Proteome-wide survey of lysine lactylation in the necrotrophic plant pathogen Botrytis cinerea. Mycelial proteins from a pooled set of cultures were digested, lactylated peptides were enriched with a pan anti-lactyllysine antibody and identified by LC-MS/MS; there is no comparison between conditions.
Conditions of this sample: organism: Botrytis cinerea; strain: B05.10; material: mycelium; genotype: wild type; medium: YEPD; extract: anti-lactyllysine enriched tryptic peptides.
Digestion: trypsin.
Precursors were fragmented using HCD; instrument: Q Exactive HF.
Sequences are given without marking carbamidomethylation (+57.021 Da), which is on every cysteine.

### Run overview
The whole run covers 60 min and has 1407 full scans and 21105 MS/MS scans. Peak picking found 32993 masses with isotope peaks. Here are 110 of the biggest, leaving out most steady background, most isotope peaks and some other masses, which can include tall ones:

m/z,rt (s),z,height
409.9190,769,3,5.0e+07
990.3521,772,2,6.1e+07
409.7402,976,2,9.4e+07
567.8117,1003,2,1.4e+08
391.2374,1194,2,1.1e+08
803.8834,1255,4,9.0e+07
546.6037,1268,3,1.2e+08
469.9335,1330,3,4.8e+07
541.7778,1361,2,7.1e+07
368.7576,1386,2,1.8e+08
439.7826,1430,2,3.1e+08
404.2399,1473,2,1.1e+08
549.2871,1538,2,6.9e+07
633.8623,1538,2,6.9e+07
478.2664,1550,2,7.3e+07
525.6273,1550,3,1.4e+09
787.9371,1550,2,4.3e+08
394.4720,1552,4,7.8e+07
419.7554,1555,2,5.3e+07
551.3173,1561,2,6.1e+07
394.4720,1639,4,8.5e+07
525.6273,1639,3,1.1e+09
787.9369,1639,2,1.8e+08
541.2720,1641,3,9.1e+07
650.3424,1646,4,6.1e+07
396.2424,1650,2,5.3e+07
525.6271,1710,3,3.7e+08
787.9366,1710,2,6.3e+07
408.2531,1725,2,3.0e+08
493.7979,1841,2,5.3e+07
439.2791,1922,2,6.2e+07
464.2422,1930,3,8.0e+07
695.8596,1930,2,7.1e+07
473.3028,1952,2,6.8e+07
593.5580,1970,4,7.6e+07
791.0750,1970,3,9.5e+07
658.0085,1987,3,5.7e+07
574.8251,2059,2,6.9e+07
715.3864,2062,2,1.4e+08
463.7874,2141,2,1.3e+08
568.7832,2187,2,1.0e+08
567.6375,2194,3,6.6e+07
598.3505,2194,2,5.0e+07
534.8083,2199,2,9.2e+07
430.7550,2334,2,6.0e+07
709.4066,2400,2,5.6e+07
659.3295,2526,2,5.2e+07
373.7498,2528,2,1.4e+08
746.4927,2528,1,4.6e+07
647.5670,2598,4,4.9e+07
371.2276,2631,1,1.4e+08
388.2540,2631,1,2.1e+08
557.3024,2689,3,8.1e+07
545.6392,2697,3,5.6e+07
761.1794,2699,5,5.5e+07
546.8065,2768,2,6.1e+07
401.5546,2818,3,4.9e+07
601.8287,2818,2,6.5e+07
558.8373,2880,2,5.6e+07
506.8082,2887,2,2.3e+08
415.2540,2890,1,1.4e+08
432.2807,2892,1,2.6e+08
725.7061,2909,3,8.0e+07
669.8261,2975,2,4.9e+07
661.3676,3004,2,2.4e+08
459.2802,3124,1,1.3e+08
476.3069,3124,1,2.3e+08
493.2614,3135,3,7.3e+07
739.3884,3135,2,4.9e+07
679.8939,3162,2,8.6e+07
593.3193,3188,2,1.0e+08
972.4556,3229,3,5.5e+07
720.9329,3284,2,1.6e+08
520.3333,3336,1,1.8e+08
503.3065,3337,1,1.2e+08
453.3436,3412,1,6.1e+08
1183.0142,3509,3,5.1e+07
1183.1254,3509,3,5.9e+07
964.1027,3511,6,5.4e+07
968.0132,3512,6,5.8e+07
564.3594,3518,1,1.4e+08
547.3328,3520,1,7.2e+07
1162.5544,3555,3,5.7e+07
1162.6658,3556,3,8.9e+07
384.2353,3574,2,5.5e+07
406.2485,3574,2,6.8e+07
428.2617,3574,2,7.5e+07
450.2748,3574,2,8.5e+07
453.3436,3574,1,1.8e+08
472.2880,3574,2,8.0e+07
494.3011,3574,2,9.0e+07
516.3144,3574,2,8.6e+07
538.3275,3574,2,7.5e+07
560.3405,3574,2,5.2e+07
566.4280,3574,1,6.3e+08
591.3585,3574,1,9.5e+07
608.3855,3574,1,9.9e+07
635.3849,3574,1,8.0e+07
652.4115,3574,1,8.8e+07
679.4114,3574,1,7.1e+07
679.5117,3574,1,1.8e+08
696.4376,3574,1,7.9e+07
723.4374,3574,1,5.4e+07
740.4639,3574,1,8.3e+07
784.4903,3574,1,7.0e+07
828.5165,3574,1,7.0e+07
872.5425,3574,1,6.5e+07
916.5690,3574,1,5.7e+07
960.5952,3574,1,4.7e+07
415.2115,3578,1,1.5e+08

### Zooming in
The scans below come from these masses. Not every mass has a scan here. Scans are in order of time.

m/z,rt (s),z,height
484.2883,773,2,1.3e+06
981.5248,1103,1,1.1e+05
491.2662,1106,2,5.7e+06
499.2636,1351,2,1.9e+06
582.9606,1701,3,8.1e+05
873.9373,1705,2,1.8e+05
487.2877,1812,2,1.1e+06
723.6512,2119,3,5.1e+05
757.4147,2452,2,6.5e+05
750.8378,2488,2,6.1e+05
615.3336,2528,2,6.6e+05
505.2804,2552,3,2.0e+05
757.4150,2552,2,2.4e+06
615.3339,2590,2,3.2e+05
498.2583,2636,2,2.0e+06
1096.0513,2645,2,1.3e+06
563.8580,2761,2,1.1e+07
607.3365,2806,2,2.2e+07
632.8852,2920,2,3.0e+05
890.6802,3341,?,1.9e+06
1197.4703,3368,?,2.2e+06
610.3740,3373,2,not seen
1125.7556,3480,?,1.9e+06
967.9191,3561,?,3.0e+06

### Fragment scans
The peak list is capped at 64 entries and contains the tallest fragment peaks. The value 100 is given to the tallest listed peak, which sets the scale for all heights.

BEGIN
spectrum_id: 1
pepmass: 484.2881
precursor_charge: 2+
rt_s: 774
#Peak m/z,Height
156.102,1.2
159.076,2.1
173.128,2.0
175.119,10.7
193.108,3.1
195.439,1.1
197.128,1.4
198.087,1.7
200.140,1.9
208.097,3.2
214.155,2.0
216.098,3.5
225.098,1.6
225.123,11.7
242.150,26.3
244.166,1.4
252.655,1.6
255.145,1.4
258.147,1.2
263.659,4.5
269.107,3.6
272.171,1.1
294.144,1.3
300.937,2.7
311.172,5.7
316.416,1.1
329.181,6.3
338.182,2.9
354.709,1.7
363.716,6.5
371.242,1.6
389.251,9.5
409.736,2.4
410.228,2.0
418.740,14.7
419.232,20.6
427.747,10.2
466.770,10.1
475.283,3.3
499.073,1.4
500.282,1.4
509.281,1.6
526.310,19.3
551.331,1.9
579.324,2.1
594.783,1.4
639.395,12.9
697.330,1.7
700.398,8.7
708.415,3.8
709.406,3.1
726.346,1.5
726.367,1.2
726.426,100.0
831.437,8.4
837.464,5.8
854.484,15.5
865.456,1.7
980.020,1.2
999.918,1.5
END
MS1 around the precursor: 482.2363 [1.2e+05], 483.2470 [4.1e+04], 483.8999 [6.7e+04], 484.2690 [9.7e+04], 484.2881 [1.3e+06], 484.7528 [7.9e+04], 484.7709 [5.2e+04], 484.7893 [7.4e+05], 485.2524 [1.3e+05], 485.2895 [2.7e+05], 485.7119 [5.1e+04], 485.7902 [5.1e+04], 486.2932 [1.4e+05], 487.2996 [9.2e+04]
Sequences that fit:
1. IQSLHK(hib)R - 0.90
Ion assignments: 175.119 = y1 | 389.251 = y2 | 526.310 = y3 | 639.395 = y4 | 726.426 = y5 | 363.716 = y5++ | 854.484 = y6 | 427.747 = y6++ | 242.150 = b2 | 329.181 = b3 | 579.324 = b5 | 371.242 = y2-H2O | 509.281 = y3-NH3 | 708.415 = y5-H2O | 709.406 = y5-NH3 | 354.709 = y5-H2O++ | 837.464 = y6-NH3 | 418.740 = y6-H2O++ | 419.232 = y6-NH3++ | 225.123 = b2-NH3 | 311.172 = b3-H2O | 214.155 = a2 | 551.331 = a5 | 475.283 = prec-H2O++ | 198.087 = internal-QS-H2O | 216.098 = internal-QS | 338.182 = internal-SLH

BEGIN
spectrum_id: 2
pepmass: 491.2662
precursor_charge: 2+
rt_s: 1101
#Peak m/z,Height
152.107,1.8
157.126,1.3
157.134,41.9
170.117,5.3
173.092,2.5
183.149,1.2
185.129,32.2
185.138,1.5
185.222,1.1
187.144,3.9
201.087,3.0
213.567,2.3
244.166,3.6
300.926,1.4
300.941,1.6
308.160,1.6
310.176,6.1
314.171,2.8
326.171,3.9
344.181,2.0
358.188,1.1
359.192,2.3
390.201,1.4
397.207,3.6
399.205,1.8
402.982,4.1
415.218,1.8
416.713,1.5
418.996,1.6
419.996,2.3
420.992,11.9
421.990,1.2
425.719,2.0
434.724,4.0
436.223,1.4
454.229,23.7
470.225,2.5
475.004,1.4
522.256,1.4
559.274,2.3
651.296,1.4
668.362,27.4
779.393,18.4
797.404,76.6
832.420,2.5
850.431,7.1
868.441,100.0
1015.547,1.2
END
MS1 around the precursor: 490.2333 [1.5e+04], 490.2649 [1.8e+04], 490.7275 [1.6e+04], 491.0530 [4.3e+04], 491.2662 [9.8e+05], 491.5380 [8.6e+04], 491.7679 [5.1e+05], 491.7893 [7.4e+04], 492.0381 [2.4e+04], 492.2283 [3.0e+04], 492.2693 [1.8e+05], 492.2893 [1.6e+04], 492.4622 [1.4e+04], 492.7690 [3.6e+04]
Sequences that fit:
1. IAEK(hib)GSYK - 0.90
Ion assignments: 310.176 = y2 | 397.207 = y3 | 454.229 = y4 | 668.362 = y5 | 797.404 = y6 | 399.205 = y6++ | 868.441 = y7 | 434.724 = y7++ | 185.129 = b2 | 314.171 = b3 | 436.223 = y4-H2O | 326.171 = y5-NH3++ | 779.393 = y6-H2O | 390.201 = y6-H2O++ | 850.431 = y7-H2O | 425.719 = y7-H2O++ | 157.134 = a2 | 173.092 = internal-AE-CO | 201.087 = internal-AE | 344.181 = internal-EK(hib) | 359.192 = internal-K(hib)GS | 415.218 = internal-AEK(hib) | 522.256 = internal-K(hib)GSY

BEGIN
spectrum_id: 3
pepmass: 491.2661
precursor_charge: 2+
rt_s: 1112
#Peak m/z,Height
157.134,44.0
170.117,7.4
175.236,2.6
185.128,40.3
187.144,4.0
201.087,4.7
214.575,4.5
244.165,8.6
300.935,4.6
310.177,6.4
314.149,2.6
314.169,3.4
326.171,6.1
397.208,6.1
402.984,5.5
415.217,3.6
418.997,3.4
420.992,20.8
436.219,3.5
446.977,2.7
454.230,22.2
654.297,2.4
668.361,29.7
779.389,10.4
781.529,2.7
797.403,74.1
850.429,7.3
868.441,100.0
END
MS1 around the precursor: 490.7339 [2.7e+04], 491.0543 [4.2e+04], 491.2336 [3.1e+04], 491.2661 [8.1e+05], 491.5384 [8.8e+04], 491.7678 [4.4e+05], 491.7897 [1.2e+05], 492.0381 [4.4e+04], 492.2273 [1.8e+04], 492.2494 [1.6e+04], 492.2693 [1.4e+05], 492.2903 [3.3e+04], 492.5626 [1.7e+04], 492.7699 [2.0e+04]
Same precursor as scan 2 and at about the same time. Recurring here: that scan's b2, b3, y2, y3, y4, y5, y6 and y7.
Sequences that fit:
1. IAEK(hib)GSYK - 0.90
Ion assignments: 310.177 = y2 | 397.208 = y3 | 454.230 = y4 | 668.361 = y5 | 797.403 = y6 | 868.441 = y7 | 185.128 = b2 | 314.169 = b3 | 436.219 = y4-H2O | 326.171 = y5-NH3++ | 779.389 = y6-H2O | 850.429 = y7-H2O | 157.134 = a2 | 201.087 = internal-AE | 415.217 = internal-AEK(hib)

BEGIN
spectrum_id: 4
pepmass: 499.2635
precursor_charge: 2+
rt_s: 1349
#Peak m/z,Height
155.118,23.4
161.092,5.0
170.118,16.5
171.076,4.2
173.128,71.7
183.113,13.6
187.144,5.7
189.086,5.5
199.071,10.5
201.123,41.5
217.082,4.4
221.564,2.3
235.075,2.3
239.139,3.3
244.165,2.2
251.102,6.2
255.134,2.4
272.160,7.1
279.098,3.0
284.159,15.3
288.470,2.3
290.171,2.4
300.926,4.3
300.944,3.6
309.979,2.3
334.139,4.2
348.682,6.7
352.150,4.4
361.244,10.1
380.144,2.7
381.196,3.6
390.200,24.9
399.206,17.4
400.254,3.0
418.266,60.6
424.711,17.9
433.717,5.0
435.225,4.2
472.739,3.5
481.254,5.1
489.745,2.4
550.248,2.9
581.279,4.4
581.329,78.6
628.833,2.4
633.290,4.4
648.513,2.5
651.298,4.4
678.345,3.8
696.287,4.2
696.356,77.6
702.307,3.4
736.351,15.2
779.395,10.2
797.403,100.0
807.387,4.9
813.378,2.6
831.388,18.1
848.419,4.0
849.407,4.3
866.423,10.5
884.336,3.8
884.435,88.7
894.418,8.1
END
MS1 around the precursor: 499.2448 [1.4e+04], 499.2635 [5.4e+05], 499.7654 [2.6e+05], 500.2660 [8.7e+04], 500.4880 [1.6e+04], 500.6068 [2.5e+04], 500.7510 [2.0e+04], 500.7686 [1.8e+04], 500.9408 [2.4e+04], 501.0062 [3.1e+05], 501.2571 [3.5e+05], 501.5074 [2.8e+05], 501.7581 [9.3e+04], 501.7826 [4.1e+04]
Sequences that fit:
1. LSTDYGK(hib)K - 0.75
2. LSTDYGKK(hib) - 0.15
The peaks do not settle the modification site.
Ion assignments (best match): 361.244 = y2 | 418.266 = y3 | 581.329 = y4 | 696.356 = y5 | 348.682 = y5++ | 797.403 = y6 | 399.206 = y6++ | 884.435 = y7 | 201.123 = b2 | 400.254 = y3-H2O | 678.345 = y5-H2O | 779.395 = y6-H2O | 390.200 = y6-H2O++ | 866.423 = y7-H2O | 433.717 = y7-H2O++ | 183.113 = b2-H2O | 284.159 = b3-H2O | 173.128 = a2 | 161.092 = internal-ST-CO | 171.076 = internal-ST-H2O | 189.086 = internal-ST | 199.071 = internal-TD-H2O | 217.082 = internal-TD | 244.165 = internal-GK(hib)-CO | 251.102 = internal-DY-CO | 272.160 = internal-GK(hib) | 279.098 = internal-DY | 380.144 = internal-TDY | 435.225 = internal-YGK(hib) | 550.248 = internal-DYGK(hib)

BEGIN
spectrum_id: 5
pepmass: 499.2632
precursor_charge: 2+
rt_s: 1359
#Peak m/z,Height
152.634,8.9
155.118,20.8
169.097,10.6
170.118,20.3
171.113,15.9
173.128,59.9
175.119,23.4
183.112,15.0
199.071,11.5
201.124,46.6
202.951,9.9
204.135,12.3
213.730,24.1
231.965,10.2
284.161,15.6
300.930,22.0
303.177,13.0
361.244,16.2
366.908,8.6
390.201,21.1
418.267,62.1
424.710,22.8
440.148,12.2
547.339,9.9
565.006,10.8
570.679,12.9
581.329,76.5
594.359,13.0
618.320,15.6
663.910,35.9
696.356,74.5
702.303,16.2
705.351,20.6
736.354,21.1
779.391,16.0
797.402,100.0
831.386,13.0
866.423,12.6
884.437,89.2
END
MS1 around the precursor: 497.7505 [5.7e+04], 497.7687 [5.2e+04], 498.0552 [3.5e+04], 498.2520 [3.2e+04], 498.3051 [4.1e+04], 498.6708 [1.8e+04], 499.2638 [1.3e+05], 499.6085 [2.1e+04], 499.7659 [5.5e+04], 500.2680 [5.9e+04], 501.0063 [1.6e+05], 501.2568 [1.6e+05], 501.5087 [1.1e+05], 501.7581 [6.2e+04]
Sequences that fit:
1. LSTDYGK(hib)K - 0.80
2. LSTDYGKK(hib) - 0.05
The peaks do not settle the modification site.
Ion assignments (best match): 361.244 = y2 | 418.267 = y3 | 581.329 = y4 | 696.356 = y5 | 797.402 = y6 | 884.437 = y7 | 201.124 = b2 | 779.391 = y6-H2O | 390.201 = y6-H2O++ | 866.423 = y7-H2O | 183.112 = b2-H2O | 284.161 = b3-H2O | 173.128 = a2

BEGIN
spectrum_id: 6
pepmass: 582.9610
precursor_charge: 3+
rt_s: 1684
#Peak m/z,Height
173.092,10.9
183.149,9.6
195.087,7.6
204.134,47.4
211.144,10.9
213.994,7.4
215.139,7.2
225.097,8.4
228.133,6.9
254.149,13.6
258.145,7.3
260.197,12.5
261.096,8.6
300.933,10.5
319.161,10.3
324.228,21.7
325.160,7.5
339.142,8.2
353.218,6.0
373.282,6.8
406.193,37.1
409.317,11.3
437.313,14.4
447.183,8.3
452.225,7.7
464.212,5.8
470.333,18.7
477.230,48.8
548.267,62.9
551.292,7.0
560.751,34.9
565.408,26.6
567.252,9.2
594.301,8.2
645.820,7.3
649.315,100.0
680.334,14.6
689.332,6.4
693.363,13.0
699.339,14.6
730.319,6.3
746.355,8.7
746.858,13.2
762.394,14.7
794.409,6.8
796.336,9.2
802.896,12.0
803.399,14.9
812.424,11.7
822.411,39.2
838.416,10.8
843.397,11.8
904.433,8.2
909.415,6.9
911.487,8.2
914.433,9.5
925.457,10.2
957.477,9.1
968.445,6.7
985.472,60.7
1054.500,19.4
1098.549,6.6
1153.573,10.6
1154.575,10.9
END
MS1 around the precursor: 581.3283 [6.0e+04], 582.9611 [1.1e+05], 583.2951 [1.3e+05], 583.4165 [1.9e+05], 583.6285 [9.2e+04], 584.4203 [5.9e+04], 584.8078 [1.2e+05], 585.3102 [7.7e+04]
Sequences that fit:
1. AAINSHVEYITAASDGK - 0.99
Ion assignments: 204.134 = y2 | 319.161 = y3 | 406.193 = y4 | 477.230 = y5 | 548.267 = y6 | 649.315 = y7 | 325.160 = y7++ | 762.394 = y8 | 925.457 = y9 | 1054.500 = y10 | 1153.573 = y11 | 645.820 = y12++ | 689.332 = y13++ | 746.355 = y14++ | 802.896 = y15++ | 838.416 = y16++ | 594.301 = b6 | 693.363 = b7 | 822.411 = b8 | 985.472 = b9 | 1098.549 = b10 | 195.087 = y4-NH3++ | 680.334 = y13-H2O++ | 968.445 = b9-NH3 | 794.409 = a8 | 957.477 = a9 | 173.092 = internal-TA | 215.139 = internal-IT | 225.097 = internal-SH | 228.133 = internal-IN | 339.142 = internal-NSH | 452.225 = internal-INSH | 746.858 = y14++ iso1 | 803.399 = y15++ iso1 | 1154.575 = y11 iso1

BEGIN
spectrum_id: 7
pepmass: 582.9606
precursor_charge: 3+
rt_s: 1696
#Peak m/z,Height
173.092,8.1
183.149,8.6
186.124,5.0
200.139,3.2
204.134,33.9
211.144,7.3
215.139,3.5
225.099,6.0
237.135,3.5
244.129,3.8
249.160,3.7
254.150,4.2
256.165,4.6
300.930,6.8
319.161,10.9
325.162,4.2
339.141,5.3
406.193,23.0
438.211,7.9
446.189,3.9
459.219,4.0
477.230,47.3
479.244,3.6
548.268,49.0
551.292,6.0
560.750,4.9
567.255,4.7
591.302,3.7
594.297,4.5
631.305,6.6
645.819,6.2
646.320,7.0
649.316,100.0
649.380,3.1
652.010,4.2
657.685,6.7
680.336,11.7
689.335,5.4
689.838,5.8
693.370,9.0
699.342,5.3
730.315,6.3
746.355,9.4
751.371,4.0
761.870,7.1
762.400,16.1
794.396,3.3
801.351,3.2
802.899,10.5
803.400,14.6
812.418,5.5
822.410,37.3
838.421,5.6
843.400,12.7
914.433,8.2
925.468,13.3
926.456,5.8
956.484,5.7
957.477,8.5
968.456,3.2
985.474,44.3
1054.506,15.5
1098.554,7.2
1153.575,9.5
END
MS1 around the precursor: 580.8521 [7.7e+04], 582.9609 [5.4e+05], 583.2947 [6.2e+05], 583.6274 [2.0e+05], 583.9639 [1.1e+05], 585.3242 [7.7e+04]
Same precursor as scan 6 and at about the same time. The peaks in common include scan 6's y9, y10, y11, y12++, y13++, y14++, y15++ and y16++.
Sequences that fit:
1. AAINSHVEYITAASDGK - 0.99
Ion assignments: 204.134 = y2 | 319.161 = y3 | 406.193 = y4 | 477.230 = y5 | 548.268 = y6 | 649.316 = y7 | 325.162 = y7++ | 762.400 = y8 | 925.468 = y9 | 1054.506 = y10 | 1153.575 = y11 | 645.819 = y12++ | 689.335 = y13++ | 746.355 = y14++ | 802.899 = y15++ | 838.421 = y16++ | 256.165 = b3 | 594.297 = b6 | 693.370 = b7 | 822.410 = b8 | 985.474 = b9 | 1098.554 = b10 | 186.124 = y2-H2O | 459.219 = y5-H2O | 631.305 = y7-H2O | 680.336 = y13-H2O++ | 968.456 = b9-NH3 | 591.302 = b11-H2O++ | 957.477 = a9 | 173.092 = internal-TA | 215.139 = internal-IT | 225.099 = internal-SH | 237.135 = internal-HV | 244.129 = internal-TAA | 339.141 = internal-NSH | 438.211 = internal-NSHV | 646.320 = y12++ iso1 | 689.838 = y13++ iso1 | 803.400 = y15++ iso1

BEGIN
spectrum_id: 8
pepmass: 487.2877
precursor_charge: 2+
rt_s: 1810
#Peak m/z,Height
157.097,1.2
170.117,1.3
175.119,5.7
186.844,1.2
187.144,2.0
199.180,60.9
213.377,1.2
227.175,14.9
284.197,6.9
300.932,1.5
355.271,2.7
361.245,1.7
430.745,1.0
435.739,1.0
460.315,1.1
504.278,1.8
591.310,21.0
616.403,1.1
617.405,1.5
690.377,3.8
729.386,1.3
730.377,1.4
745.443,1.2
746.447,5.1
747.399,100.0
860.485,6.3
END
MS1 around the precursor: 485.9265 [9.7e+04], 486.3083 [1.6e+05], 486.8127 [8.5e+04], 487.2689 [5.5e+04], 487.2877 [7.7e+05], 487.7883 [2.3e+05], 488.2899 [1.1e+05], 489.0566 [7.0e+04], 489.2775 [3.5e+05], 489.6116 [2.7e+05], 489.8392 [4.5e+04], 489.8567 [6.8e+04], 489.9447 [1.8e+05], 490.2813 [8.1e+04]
Sequences that fit:
1. LIGVSK(hib)DR - 0.90
Ion assignments: 175.119 = y1 | 504.278 = y3 | 591.310 = y4 | 690.377 = y5 | 747.399 = y6 | 860.485 = y7 | 430.745 = y7++ | 227.175 = b2 | 284.197 = b3 | 729.386 = y6-H2O | 730.377 = y6-NH3 | 199.180 = a2 | 157.097 = internal-GV

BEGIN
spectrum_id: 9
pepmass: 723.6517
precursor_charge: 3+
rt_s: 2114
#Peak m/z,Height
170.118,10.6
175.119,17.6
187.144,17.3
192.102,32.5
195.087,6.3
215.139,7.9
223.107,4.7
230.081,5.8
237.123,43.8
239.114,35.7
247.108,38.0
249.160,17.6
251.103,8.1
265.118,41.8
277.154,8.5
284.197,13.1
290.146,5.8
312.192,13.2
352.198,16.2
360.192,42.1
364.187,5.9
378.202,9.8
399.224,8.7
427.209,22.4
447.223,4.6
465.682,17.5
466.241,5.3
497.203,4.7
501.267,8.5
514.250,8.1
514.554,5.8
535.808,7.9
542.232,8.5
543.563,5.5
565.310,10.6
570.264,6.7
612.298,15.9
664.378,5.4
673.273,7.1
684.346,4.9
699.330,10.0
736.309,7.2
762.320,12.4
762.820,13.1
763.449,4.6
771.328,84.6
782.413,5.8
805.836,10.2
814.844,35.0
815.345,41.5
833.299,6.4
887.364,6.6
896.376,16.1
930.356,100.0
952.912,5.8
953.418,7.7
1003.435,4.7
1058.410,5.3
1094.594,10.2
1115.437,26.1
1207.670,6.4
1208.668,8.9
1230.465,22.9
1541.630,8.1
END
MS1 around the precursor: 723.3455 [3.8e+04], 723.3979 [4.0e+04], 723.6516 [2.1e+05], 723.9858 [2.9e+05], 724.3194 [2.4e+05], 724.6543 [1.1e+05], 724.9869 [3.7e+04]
Sequences that fit:
1. YTIYSPK(hib)DGQPCMDHDR - 0.90
Ion assignments: 175.119 = y1 | 290.146 = y2 | 427.209 = y3 | 542.232 = y4 | 673.273 = y5 | 833.299 = y6 | 930.356 = y7 | 465.682 = y7++ | 1058.410 = y8 | 1115.437 = y9 | 1230.465 = y10 | 771.328 = y12++ | 814.844 = y13++ | 896.376 = y14++ | 952.912 = y15++ | 1003.435 = y16++ | 265.118 = b2 | 378.202 = b3 | 762.320 = y12-H2O++ | 762.820 = y12-NH3++ | 887.364 = y14-H2O++ | 247.108 = b2-H2O | 360.192 = b3-H2O | 237.123 = a2 | 187.144 = internal-TI-CO | 215.139 = internal-TI | 223.107 = internal-YS-CO | 249.160 = internal-IY-CO | 251.103 = internal-YS | 277.154 = internal-IY | 284.197 = internal-PK(hib)-CO | 312.192 = internal-PK(hib) | 364.187 = internal-IYS | 399.224 = internal-SPK(hib) | 514.250 = internal-SPK(hib)D | 612.298 = internal-PK(hib)DGQ | 815.345 = y13++ iso1 | 953.418 = y15++ iso1

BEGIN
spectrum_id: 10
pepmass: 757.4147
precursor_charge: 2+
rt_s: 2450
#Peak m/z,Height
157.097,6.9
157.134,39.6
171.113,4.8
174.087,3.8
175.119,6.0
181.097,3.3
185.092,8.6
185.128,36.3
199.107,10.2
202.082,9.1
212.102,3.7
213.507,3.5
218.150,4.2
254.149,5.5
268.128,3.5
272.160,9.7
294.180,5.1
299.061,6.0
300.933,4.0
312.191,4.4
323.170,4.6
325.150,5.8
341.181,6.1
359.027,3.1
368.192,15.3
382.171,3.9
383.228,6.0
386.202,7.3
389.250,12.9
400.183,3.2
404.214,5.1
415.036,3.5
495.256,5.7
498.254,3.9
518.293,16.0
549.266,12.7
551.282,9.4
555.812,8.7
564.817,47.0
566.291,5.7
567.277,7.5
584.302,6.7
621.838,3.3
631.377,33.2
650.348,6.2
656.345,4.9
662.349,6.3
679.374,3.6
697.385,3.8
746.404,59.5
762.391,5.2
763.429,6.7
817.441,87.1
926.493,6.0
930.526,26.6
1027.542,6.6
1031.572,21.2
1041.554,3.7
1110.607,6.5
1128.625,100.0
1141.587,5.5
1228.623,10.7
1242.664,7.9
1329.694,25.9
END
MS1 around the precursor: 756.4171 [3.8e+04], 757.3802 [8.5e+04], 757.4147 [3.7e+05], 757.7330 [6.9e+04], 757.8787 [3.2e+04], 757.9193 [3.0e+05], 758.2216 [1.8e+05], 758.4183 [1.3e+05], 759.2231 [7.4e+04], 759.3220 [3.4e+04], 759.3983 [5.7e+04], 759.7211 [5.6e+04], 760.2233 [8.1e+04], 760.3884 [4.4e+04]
Sequences that fit:
1. AISNPTLADIEK(hib)R - 0.90
Ion assignments: 175.119 = y1 | 389.250 = y2 | 518.293 = y3 | 631.377 = y4 | 746.404 = y5 | 817.441 = y6 | 930.526 = y7 | 1031.572 = y8 | 1128.625 = y9 | 564.817 = y9++ | 1242.664 = y10 | 621.838 = y10++ | 1329.694 = y11 | 185.128 = b2 | 272.160 = b3 | 386.202 = b4 | 584.302 = b6 | 697.385 = b7 | 1110.607 = y9-H2O | 555.812 = y9-H2O++ | 656.345 = y11-H2O++ | 254.149 = b3-H2O | 368.192 = b4-H2O | 566.291 = b6-H2O | 567.277 = b6-NH3 | 679.374 = b7-H2O | 157.134 = a2 | 171.113 = internal-PT-CO | 174.087 = internal-SN-CO | 181.097 = internal-PT-H2O | 199.107 = internal-PT | 202.082 = internal-SN | 212.102 = internal-NP | 294.180 = internal-PTL-H2O | 312.191 = internal-PTL | 383.228 = internal-PTLA | 400.183 = internal-SNPT | 498.254 = internal-PTLAD

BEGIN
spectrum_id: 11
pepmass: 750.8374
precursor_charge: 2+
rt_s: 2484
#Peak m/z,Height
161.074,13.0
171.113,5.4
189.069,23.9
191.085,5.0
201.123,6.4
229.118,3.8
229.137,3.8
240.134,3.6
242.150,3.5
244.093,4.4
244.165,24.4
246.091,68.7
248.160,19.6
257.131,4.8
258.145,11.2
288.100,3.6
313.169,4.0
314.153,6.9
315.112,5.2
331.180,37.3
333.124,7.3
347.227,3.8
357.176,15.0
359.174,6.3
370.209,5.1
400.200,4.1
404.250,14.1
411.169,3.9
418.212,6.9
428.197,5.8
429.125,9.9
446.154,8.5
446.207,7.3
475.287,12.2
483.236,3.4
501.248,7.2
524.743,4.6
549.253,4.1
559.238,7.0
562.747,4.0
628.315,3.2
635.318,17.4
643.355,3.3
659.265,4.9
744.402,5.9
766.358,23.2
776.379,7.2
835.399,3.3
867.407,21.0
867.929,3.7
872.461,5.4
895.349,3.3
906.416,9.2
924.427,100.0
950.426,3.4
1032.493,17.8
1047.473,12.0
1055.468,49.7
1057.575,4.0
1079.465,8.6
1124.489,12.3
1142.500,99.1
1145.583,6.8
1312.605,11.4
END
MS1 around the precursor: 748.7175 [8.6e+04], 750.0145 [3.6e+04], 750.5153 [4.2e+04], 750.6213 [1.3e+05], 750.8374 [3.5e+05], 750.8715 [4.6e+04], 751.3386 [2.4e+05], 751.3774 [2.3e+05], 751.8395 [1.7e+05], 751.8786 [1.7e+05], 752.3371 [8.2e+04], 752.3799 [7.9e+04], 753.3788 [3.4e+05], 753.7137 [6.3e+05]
Sequences that fit:
1. GMGLSMGTMCAGVTK - 0.99
Ion assignments: 248.160 = y2 | 347.227 = y3 | 404.250 = y4 | 475.287 = y5 | 635.318 = y6 | 766.358 = y7 | 867.407 = y8 | 924.427 = y9 | 1055.468 = y10 | 1142.500 = y11 | 1312.605 = y13 | 189.069 = b2 | 246.091 = b3 | 359.174 = b4 | 446.207 = b5 | 906.416 = y9-H2O | 1124.489 = y11-H2O | 562.747 = y11-H2O++ | 428.197 = b5-H2O | 559.238 = b6-H2O | 161.074 = a2 | 331.180 = a4 | 418.212 = a5 | 171.113 = internal-GL | 201.123 = internal-LS | 240.134 = internal-GLS-H2O | 258.145 = internal-GLS
Another precursor seems to contribute: IDQLCQTWNVPK, charge 2, m/z 751.38; its peaks: 229.118 = b2 | 244.165 = y2 | 357.176 = b3 | 643.355 = y5 | 744.402 = y6 | 872.461 = y7 | 1032.493 = y8 | 1145.583 = y9

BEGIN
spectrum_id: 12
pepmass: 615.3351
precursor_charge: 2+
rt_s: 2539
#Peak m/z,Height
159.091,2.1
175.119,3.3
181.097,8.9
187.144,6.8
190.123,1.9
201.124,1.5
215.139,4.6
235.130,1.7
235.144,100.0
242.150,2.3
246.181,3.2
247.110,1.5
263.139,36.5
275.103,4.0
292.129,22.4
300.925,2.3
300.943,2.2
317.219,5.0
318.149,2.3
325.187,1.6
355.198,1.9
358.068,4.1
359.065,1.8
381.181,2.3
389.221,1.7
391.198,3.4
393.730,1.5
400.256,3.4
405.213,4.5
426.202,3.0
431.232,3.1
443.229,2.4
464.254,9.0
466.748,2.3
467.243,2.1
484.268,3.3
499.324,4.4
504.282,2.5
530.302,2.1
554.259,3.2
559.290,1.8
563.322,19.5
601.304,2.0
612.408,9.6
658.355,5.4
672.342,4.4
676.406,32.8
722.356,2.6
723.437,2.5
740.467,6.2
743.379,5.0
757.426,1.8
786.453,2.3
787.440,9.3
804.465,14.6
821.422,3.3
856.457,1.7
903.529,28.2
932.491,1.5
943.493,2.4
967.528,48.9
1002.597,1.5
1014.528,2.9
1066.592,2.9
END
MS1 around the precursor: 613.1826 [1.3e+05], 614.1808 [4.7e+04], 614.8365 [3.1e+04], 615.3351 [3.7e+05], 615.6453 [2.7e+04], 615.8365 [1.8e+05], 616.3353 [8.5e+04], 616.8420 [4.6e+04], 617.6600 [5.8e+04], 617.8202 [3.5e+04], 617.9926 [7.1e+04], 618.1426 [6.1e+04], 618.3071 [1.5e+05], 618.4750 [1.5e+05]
Sequences that fit:
1. YVYQIVM(ox)AVK - 0.99
Ion assignments: 246.181 = y2 | 317.219 = y3 | 464.254 = y4 | 563.322 = y5 | 676.406 = y6 | 804.465 = y7 | 967.528 = y8 | 484.268 = y8++ | 1066.592 = y9 | 263.139 = b2 | 426.202 = b3 | 554.259 = b4 | 400.256 = y4-CH4SO | 499.324 = y5-CH4SO | 612.408 = y6-CH4SO | 740.467 = y7-CH4SO | 787.440 = y7-NH3 | 903.529 = y8-CH4SO | 1002.597 = y9-CH4SO | 235.144 = a2 | 242.150 = internal-QI | 247.110 = internal-VM(ox) | 292.129 = internal-YQ | 318.149 = internal-VM(ox)A | 391.198 = internal-VYQ | 405.213 = internal-YQI | 431.232 = internal-IVM(ox)A | 504.282 = internal-VYQI

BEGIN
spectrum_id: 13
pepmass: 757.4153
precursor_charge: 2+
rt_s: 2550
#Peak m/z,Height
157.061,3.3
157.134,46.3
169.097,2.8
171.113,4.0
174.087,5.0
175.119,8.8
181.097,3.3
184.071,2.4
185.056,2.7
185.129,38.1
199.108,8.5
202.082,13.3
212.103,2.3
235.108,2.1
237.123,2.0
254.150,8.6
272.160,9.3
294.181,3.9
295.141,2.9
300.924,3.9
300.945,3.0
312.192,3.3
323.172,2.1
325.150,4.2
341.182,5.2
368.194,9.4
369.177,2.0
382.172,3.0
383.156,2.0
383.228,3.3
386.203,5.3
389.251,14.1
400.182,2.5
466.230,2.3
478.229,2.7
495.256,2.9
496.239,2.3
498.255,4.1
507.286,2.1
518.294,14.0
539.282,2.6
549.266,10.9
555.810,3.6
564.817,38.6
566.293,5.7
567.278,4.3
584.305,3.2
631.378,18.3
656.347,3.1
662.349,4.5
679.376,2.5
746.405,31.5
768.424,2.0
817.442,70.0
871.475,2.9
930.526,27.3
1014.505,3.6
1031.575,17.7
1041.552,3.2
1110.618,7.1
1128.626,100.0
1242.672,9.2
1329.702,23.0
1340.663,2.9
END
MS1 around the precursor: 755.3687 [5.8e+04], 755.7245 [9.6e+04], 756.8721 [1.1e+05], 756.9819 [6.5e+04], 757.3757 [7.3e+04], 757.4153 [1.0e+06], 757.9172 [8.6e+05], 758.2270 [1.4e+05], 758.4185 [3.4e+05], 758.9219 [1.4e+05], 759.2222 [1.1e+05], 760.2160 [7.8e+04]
Same precursor as scan 10, but 2 min later. Recurring here: that scan's y5, y6, y7, y8, y9, y9++, y10 and y11.
Sequences that fit:
1. AISNPTLADIEK(hib)R - 0.90
Ion assignments: 175.119 = y1 | 389.251 = y2 | 518.294 = y3 | 631.378 = y4 | 746.405 = y5 | 817.442 = y6 | 930.526 = y7 | 1031.575 = y8 | 1128.626 = y9 | 564.817 = y9++ | 1242.672 = y10 | 1329.702 = y11 | 185.129 = b2 | 272.160 = b3 | 386.203 = b4 | 584.305 = b6 | 768.424 = b8 | 507.286 = y8-H2O++ | 1110.618 = y9-H2O | 555.810 = y9-H2O++ | 656.347 = y11-H2O++ | 254.150 = b3-H2O | 368.194 = b4-H2O | 369.177 = b4-NH3 | 466.230 = b5-NH3 | 566.293 = b6-H2O | 567.278 = b6-NH3 | 679.376 = b7-H2O | 157.134 = a2 | 171.113 = internal-PT-CO | 174.087 = internal-SN-CO | 181.097 = internal-PT-H2O | 184.071 = internal-SN-H2O | 199.108 = internal-PT | 202.082 = internal-SN | 212.103 = internal-NP | 294.181 = internal-PTL-H2O | 312.192 = internal-PTL | 383.228 = internal-PTLA | 400.182 = internal-SNPT | 498.255 = internal-PTLAD

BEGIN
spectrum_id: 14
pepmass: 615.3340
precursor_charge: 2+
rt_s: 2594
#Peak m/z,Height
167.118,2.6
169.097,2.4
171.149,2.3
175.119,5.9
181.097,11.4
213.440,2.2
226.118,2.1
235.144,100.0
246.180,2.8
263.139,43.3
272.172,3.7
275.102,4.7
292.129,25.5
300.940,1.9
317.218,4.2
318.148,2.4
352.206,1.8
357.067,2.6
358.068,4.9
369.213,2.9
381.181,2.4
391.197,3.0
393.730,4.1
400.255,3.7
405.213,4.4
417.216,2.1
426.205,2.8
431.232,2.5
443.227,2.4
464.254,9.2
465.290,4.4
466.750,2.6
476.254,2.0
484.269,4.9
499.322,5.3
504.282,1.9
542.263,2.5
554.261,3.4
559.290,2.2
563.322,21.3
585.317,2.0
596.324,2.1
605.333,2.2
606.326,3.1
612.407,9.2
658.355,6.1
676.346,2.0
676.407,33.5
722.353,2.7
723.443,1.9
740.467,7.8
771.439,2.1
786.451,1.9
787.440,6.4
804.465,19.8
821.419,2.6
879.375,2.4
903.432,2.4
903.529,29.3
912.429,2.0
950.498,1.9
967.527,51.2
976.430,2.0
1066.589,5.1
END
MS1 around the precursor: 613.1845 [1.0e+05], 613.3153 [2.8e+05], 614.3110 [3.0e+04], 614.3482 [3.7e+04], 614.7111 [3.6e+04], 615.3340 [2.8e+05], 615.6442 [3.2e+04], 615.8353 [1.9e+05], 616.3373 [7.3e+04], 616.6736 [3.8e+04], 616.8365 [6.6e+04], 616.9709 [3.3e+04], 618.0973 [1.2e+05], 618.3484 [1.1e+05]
Same precursor as scan 12. Recurring here: that scan's y3, y4, y5, y6, y7, y8, y8++ and y9.
Sequences that fit:
1. YVYQIVM(ox)AVK - 0.99
Ion assignments: 246.180 = y2 | 317.218 = y3 | 464.254 = y4 | 563.322 = y5 | 676.407 = y6 | 804.465 = y7 | 967.527 = y8 | 484.269 = y8++ | 1066.589 = y9 | 263.139 = b2 | 426.205 = b3 | 554.261 = b4 | 400.255 = y4-CH4SO | 499.322 = y5-CH4SO | 612.407 = y6-CH4SO | 740.467 = y7-CH4SO | 787.440 = y7-NH3 | 903.529 = y8-CH4SO | 950.498 = y8-NH3 | 235.144 = a2 | 606.326 = prec-H2O++ | 292.129 = internal-YQ | 318.148 = internal-VM(ox)A | 391.197 = internal-VYQ | 405.213 = internal-YQI | 417.216 = internal-VM(ox)AV | 431.232 = internal-IVM(ox)A | 504.282 = internal-VYQI

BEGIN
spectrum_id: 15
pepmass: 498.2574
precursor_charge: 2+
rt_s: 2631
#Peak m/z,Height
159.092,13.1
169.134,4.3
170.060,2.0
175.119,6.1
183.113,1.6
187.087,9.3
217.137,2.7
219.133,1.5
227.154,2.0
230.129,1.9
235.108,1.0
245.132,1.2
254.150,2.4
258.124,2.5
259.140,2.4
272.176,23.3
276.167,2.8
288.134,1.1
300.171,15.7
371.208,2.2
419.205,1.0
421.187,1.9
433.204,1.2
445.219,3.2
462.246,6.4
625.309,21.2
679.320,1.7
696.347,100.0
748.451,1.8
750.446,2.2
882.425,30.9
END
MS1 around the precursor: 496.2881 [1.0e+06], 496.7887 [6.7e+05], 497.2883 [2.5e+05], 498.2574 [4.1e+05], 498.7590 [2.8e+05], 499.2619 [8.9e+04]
Sequences that fit:
1. IWAYWTR - 0.99
Ion assignments: 175.119 = y1 | 276.167 = y2 | 462.246 = y3 | 625.309 = y4 | 696.347 = y5 | 882.425 = y6 | 300.171 = b2 | 371.208 = b3 | 259.140 = y2-NH3 | 445.219 = y3-NH3 | 679.320 = y5-NH3 | 433.204 = y6-NH3++ | 272.176 = a2 | 230.129 = internal-WA-CO | 235.108 = internal-AY | 258.124 = internal-WA | 288.134 = internal-WT | 421.187 = internal-WAY | 159.092 = imm. W

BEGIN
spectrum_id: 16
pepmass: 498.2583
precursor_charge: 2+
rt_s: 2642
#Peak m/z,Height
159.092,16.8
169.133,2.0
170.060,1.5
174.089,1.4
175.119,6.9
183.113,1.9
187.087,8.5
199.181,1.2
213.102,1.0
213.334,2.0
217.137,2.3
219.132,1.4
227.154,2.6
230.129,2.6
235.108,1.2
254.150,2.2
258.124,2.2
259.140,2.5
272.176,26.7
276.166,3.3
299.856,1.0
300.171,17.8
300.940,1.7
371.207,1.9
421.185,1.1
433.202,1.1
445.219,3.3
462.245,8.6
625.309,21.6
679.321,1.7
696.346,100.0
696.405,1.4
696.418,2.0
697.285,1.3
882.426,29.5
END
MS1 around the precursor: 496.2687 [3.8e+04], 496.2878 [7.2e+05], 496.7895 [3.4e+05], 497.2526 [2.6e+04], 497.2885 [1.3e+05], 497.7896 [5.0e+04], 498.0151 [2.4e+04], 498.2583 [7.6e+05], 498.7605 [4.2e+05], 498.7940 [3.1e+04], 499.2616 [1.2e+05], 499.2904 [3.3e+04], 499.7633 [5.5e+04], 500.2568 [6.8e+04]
The same precursor as scan 15 and at about the same time. Shared peaks include that scan's b2, b3, y1, y2, y3, y4, y5 and y6.
Sequences that fit:
1. IWAYWTR - 0.99
Ion assignments: 175.119 = y1 | 276.166 = y2 | 462.245 = y3 | 625.309 = y4 | 696.346 = y5 | 882.426 = y6 | 300.171 = b2 | 371.207 = b3 | 259.140 = y2-NH3 | 445.219 = y3-NH3 | 679.321 = y5-NH3 | 433.202 = y6-NH3++ | 272.176 = a2 | 230.129 = internal-WA-CO | 235.108 = internal-AY | 258.124 = internal-WA | 421.185 = internal-WAY | 159.092 = imm. W

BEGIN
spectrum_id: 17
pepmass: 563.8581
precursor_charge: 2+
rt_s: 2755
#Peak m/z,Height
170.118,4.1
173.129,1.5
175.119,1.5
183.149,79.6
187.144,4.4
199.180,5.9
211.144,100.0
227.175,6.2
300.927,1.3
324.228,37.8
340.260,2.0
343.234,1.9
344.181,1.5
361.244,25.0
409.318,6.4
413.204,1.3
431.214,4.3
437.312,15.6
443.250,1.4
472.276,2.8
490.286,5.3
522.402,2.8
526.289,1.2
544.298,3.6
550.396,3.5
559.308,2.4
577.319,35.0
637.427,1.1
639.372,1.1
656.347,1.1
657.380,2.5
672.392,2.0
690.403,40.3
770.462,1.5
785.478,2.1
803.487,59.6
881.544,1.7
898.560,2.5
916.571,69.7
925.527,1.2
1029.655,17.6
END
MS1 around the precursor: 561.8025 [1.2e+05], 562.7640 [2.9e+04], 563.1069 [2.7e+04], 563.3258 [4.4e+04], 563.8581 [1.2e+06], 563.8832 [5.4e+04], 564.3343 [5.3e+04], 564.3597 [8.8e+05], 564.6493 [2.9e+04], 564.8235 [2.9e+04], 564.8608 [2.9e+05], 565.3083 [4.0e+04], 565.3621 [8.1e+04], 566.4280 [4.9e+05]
Sequences that fit:
1. PLILLSEK(hib)K - 0.65
2. PLLLLSEK(hib)K - 0.25
These differ only by I and L, which have the same mass.
Ion assignments (best match): 361.244 = y2 | 490.286 = y3 | 577.319 = y4 | 690.403 = y5 | 803.487 = y6 | 916.571 = y7 | 1029.655 = y8 | 211.144 = b2 | 324.228 = b3 | 437.312 = b4 | 550.396 = b5 | 637.427 = b6 | 343.234 = y2-H2O | 472.276 = y3-H2O | 559.308 = y4-H2O | 672.392 = y5-H2O | 785.478 = y6-H2O | 898.560 = y7-H2O | 183.149 = a2 | 409.318 = a4 | 522.402 = a5 | 199.180 = internal-LI-CO | 227.175 = internal-LI | 340.260 = internal-LIL | 344.181 = internal-EK(hib) | 413.204 = internal-SEK(hib)-H2O | 431.214 = internal-SEK(hib) | 443.250 = internal-LLSE | 544.298 = internal-LSEK(hib)

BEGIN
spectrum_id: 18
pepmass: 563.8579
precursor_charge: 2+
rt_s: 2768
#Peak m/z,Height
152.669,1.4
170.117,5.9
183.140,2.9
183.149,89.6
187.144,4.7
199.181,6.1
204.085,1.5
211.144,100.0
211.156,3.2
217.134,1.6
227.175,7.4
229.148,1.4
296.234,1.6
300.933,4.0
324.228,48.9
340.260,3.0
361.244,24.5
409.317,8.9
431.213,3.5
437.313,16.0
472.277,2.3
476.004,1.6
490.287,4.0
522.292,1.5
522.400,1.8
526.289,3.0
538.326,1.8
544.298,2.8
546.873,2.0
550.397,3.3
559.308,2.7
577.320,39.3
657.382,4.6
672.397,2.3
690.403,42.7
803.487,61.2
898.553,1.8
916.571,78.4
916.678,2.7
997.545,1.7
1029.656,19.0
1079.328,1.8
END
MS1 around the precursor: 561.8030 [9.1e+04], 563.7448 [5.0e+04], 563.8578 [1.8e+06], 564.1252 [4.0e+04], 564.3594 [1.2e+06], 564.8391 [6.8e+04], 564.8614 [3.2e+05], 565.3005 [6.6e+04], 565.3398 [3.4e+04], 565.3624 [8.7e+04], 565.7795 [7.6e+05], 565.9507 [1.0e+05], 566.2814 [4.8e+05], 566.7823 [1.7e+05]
Sequences that fit:
1. PLILLSEK(hib)K - 0.65
2. PLLLLSEK(hib)K - 0.25
These differ only by I and L, which have the same mass.
Ion assignments (best match): 361.244 = y2 | 490.287 = y3 | 577.320 = y4 | 690.403 = y5 | 803.487 = y6 | 916.571 = y7 | 1029.656 = y8 | 211.144 = b2 | 324.228 = b3 | 437.313 = b4 | 550.397 = b5 | 472.277 = y3-H2O | 559.308 = y4-H2O | 672.397 = y5-H2O | 898.553 = y7-H2O | 183.149 = a2 | 296.234 = a3 | 409.317 = a4 | 522.400 = a5 | 199.181 = internal-LI-CO | 227.175 = internal-LI | 340.260 = internal-LIL | 431.213 = internal-SEK(hib) | 544.298 = internal-LSEK(hib)

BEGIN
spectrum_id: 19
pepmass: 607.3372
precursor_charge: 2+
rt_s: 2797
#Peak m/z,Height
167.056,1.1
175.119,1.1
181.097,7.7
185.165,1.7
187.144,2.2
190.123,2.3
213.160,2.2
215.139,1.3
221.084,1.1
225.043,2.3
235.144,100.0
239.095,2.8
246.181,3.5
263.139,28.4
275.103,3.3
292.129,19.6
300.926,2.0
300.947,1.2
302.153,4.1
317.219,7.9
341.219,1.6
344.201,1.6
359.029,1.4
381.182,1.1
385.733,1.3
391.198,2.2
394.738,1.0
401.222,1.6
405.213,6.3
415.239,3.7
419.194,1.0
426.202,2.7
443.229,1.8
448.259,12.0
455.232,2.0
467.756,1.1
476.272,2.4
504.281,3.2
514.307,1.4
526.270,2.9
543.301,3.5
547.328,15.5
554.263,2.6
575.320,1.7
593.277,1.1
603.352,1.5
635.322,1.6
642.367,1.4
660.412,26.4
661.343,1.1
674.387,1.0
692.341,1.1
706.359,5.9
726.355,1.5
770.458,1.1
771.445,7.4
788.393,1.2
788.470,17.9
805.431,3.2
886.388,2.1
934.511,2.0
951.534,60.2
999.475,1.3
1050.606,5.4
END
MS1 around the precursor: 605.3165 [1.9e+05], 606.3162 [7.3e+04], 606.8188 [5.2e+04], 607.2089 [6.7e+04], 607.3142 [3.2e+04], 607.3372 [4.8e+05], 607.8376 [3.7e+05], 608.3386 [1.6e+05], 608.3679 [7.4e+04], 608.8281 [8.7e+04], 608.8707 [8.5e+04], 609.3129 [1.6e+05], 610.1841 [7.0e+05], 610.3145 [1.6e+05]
Against scan 14, the neutral mass is about 15.99 Da lighter. Shared peaks include scan 14's b2, b3, b4, y2 and y3. Shifted by that mass: that scan's y4 to 448.259, y5 to 547.328, y6 to 660.412, y7 to 788.470, y8 to 951.534.
Sequences that fit:
1. YVYQIVMAVK - 0.99
Ion assignments: 246.181 = y2 | 317.219 = y3 | 448.259 = y4 | 547.328 = y5 | 660.412 = y6 | 788.470 = y7 | 394.738 = y7++ | 951.534 = y8 | 476.272 = y8++ | 1050.606 = y9 | 263.139 = b2 | 426.202 = b3 | 554.263 = b4 | 771.445 = y7-NH3 | 934.511 = y8-NH3 | 467.756 = y8-NH3++ | 235.144 = a2 | 526.270 = a4 | 185.165 = internal-IV-CO | 213.160 = internal-IV | 292.129 = internal-YQ | 302.153 = internal-VMA | 341.219 = internal-QIV | 344.201 = internal-IVM | 391.198 = internal-VYQ | 401.222 = internal-VMAV | 405.213 = internal-YQI | 415.239 = internal-IVMA | 504.281 = internal-VYQI

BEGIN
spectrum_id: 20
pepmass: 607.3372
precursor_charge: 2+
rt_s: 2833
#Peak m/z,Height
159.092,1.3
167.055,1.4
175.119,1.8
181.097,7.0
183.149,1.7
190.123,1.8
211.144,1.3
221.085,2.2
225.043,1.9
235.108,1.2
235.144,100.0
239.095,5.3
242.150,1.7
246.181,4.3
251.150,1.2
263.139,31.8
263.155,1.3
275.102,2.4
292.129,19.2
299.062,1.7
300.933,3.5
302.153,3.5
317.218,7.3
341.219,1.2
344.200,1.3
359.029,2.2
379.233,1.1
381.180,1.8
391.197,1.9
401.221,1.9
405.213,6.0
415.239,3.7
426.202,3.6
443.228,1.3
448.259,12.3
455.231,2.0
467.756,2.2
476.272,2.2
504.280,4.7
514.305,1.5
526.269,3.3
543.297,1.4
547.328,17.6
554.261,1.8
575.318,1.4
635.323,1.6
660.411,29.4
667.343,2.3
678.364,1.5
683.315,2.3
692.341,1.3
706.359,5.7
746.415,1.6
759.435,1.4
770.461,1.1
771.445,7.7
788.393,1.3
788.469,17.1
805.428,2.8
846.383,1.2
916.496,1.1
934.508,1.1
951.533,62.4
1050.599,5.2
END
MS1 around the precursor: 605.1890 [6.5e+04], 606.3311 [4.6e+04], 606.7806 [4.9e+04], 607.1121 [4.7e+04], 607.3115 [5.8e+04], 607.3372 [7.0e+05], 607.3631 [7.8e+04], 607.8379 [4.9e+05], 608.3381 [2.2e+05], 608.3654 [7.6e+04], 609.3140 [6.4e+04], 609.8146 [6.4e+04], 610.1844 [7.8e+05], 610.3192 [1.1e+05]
The same precursor as scan 19. Recurring here: that scan's y3, y4, y5, y6, y7, y8, y8++ and y9.
Sequences that fit:
1. YVYQIVMAVK - 0.99
Ion assignments: 246.181 = y2 | 317.218 = y3 | 448.259 = y4 | 547.328 = y5 | 660.411 = y6 | 788.469 = y7 | 951.533 = y8 | 476.272 = y8++ | 1050.599 = y9 | 263.139 = b2 | 426.202 = b3 | 554.261 = b4 | 667.343 = b5 | 771.445 = y7-NH3 | 934.508 = y8-NH3 | 467.756 = y8-NH3++ | 235.144 = a2 | 526.269 = a4 | 242.150 = internal-QI | 292.129 = internal-YQ | 302.153 = internal-VMA | 341.219 = internal-QIV | 344.200 = internal-IVM | 391.197 = internal-VYQ | 401.221 = internal-VMAV | 405.213 = internal-YQI | 415.239 = internal-IVMA | 504.280 = internal-VYQI

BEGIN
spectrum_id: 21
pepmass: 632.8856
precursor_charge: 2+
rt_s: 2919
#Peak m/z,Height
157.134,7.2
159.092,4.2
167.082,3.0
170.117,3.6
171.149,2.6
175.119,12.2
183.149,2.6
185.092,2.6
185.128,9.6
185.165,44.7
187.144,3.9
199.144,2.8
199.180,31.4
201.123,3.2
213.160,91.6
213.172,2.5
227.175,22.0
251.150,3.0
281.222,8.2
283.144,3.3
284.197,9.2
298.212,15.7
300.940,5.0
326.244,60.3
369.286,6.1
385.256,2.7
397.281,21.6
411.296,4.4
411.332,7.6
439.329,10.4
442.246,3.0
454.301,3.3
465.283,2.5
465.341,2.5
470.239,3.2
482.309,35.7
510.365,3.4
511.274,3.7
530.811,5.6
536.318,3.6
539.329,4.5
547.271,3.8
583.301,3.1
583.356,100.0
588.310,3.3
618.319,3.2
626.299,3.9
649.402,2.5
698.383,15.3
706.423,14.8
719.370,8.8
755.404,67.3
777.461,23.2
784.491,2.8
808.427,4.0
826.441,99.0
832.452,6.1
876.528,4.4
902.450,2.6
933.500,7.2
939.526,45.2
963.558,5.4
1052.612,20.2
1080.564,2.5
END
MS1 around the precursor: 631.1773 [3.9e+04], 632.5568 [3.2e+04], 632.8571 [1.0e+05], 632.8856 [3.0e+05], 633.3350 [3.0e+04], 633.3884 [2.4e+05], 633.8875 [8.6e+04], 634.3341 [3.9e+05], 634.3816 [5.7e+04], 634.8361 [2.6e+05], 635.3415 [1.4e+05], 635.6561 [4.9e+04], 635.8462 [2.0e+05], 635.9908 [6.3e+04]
Sequences that fit:
1. LVIIAGN(deam)TPPLR - 0.99
Ion assignments: 175.119 = y1 | 385.256 = y3 | 482.309 = y4 | 583.356 = y5 | 698.383 = y6 | 755.404 = y7 | 826.441 = y8 | 939.526 = y9 | 1052.612 = y10 | 213.160 = b2 | 326.244 = b3 | 439.329 = b4 | 510.365 = b5 | 465.283 = y4-NH3 | 808.427 = y8-H2O | 185.165 = a2 | 411.332 = a4 | 157.134 = internal-IA-CO | 185.128 = internal-IA | 199.180 = internal-II-CO | 227.175 = internal-II | 298.212 = internal-IIA | 397.281 = internal-VIIA

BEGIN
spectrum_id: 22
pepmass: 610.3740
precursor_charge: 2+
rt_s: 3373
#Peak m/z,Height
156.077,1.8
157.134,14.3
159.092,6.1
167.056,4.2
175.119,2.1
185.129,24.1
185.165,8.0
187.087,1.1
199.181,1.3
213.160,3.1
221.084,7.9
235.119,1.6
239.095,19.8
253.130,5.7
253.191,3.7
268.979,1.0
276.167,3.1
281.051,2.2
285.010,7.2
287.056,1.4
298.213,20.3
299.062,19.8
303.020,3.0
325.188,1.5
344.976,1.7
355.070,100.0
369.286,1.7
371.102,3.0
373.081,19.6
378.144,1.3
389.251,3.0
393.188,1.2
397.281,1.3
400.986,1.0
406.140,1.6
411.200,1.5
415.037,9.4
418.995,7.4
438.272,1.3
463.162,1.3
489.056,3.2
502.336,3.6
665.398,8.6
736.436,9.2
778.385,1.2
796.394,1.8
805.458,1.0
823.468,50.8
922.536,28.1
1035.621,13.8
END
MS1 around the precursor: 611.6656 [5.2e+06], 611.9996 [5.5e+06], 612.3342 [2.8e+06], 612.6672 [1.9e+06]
Sequences that fit:
1. ALLVSAYLLTR - 0.99
Ion assignments: 175.119 = y1 | 276.167 = y2 | 389.251 = y3 | 502.336 = y4 | 665.398 = y5 | 736.436 = y6 | 823.468 = y7 | 922.536 = y8 | 1035.621 = y9 | 185.129 = b2 | 298.213 = b3 | 397.281 = b4 | 805.458 = y7-H2O | 157.134 = a2 | 369.286 = a4 | 185.165 = internal-LV-CO | 213.160 = internal-LV

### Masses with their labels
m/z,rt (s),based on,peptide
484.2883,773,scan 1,IQSLHK(hib)R
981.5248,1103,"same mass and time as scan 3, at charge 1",IAEK(hib)GSYK
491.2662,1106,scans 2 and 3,IAEK(hib)GSYK
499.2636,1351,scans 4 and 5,LSTDYGK(hib)K (site uncertain)
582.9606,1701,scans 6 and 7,AAINSHVEYITAASDGK
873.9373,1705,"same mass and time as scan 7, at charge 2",AAINSHVEYITAASDGK
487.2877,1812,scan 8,LIGVSK(hib)DR
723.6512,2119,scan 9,YTIYSPK(hib)DGQPCMDHDR
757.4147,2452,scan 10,AISNPTLADIEK(hib)R
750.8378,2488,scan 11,GMGLSMGTMCAGVTK
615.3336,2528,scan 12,YVYQIVM(ox)AVK
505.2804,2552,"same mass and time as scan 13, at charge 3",AISNPTLADIEK(hib)R
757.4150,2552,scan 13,AISNPTLADIEK(hib)R
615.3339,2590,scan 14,YVYQIVM(ox)AVK
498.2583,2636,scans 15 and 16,IWAYWTR
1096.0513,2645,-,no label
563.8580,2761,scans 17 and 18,PLILLSEK(hib)K (I or L uncertain)
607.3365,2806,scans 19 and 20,YVYQIVMAVK
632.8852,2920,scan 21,LVIIAGN(deam)TPPLR
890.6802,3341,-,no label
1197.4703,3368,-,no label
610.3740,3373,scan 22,ALLVSAYLLTR
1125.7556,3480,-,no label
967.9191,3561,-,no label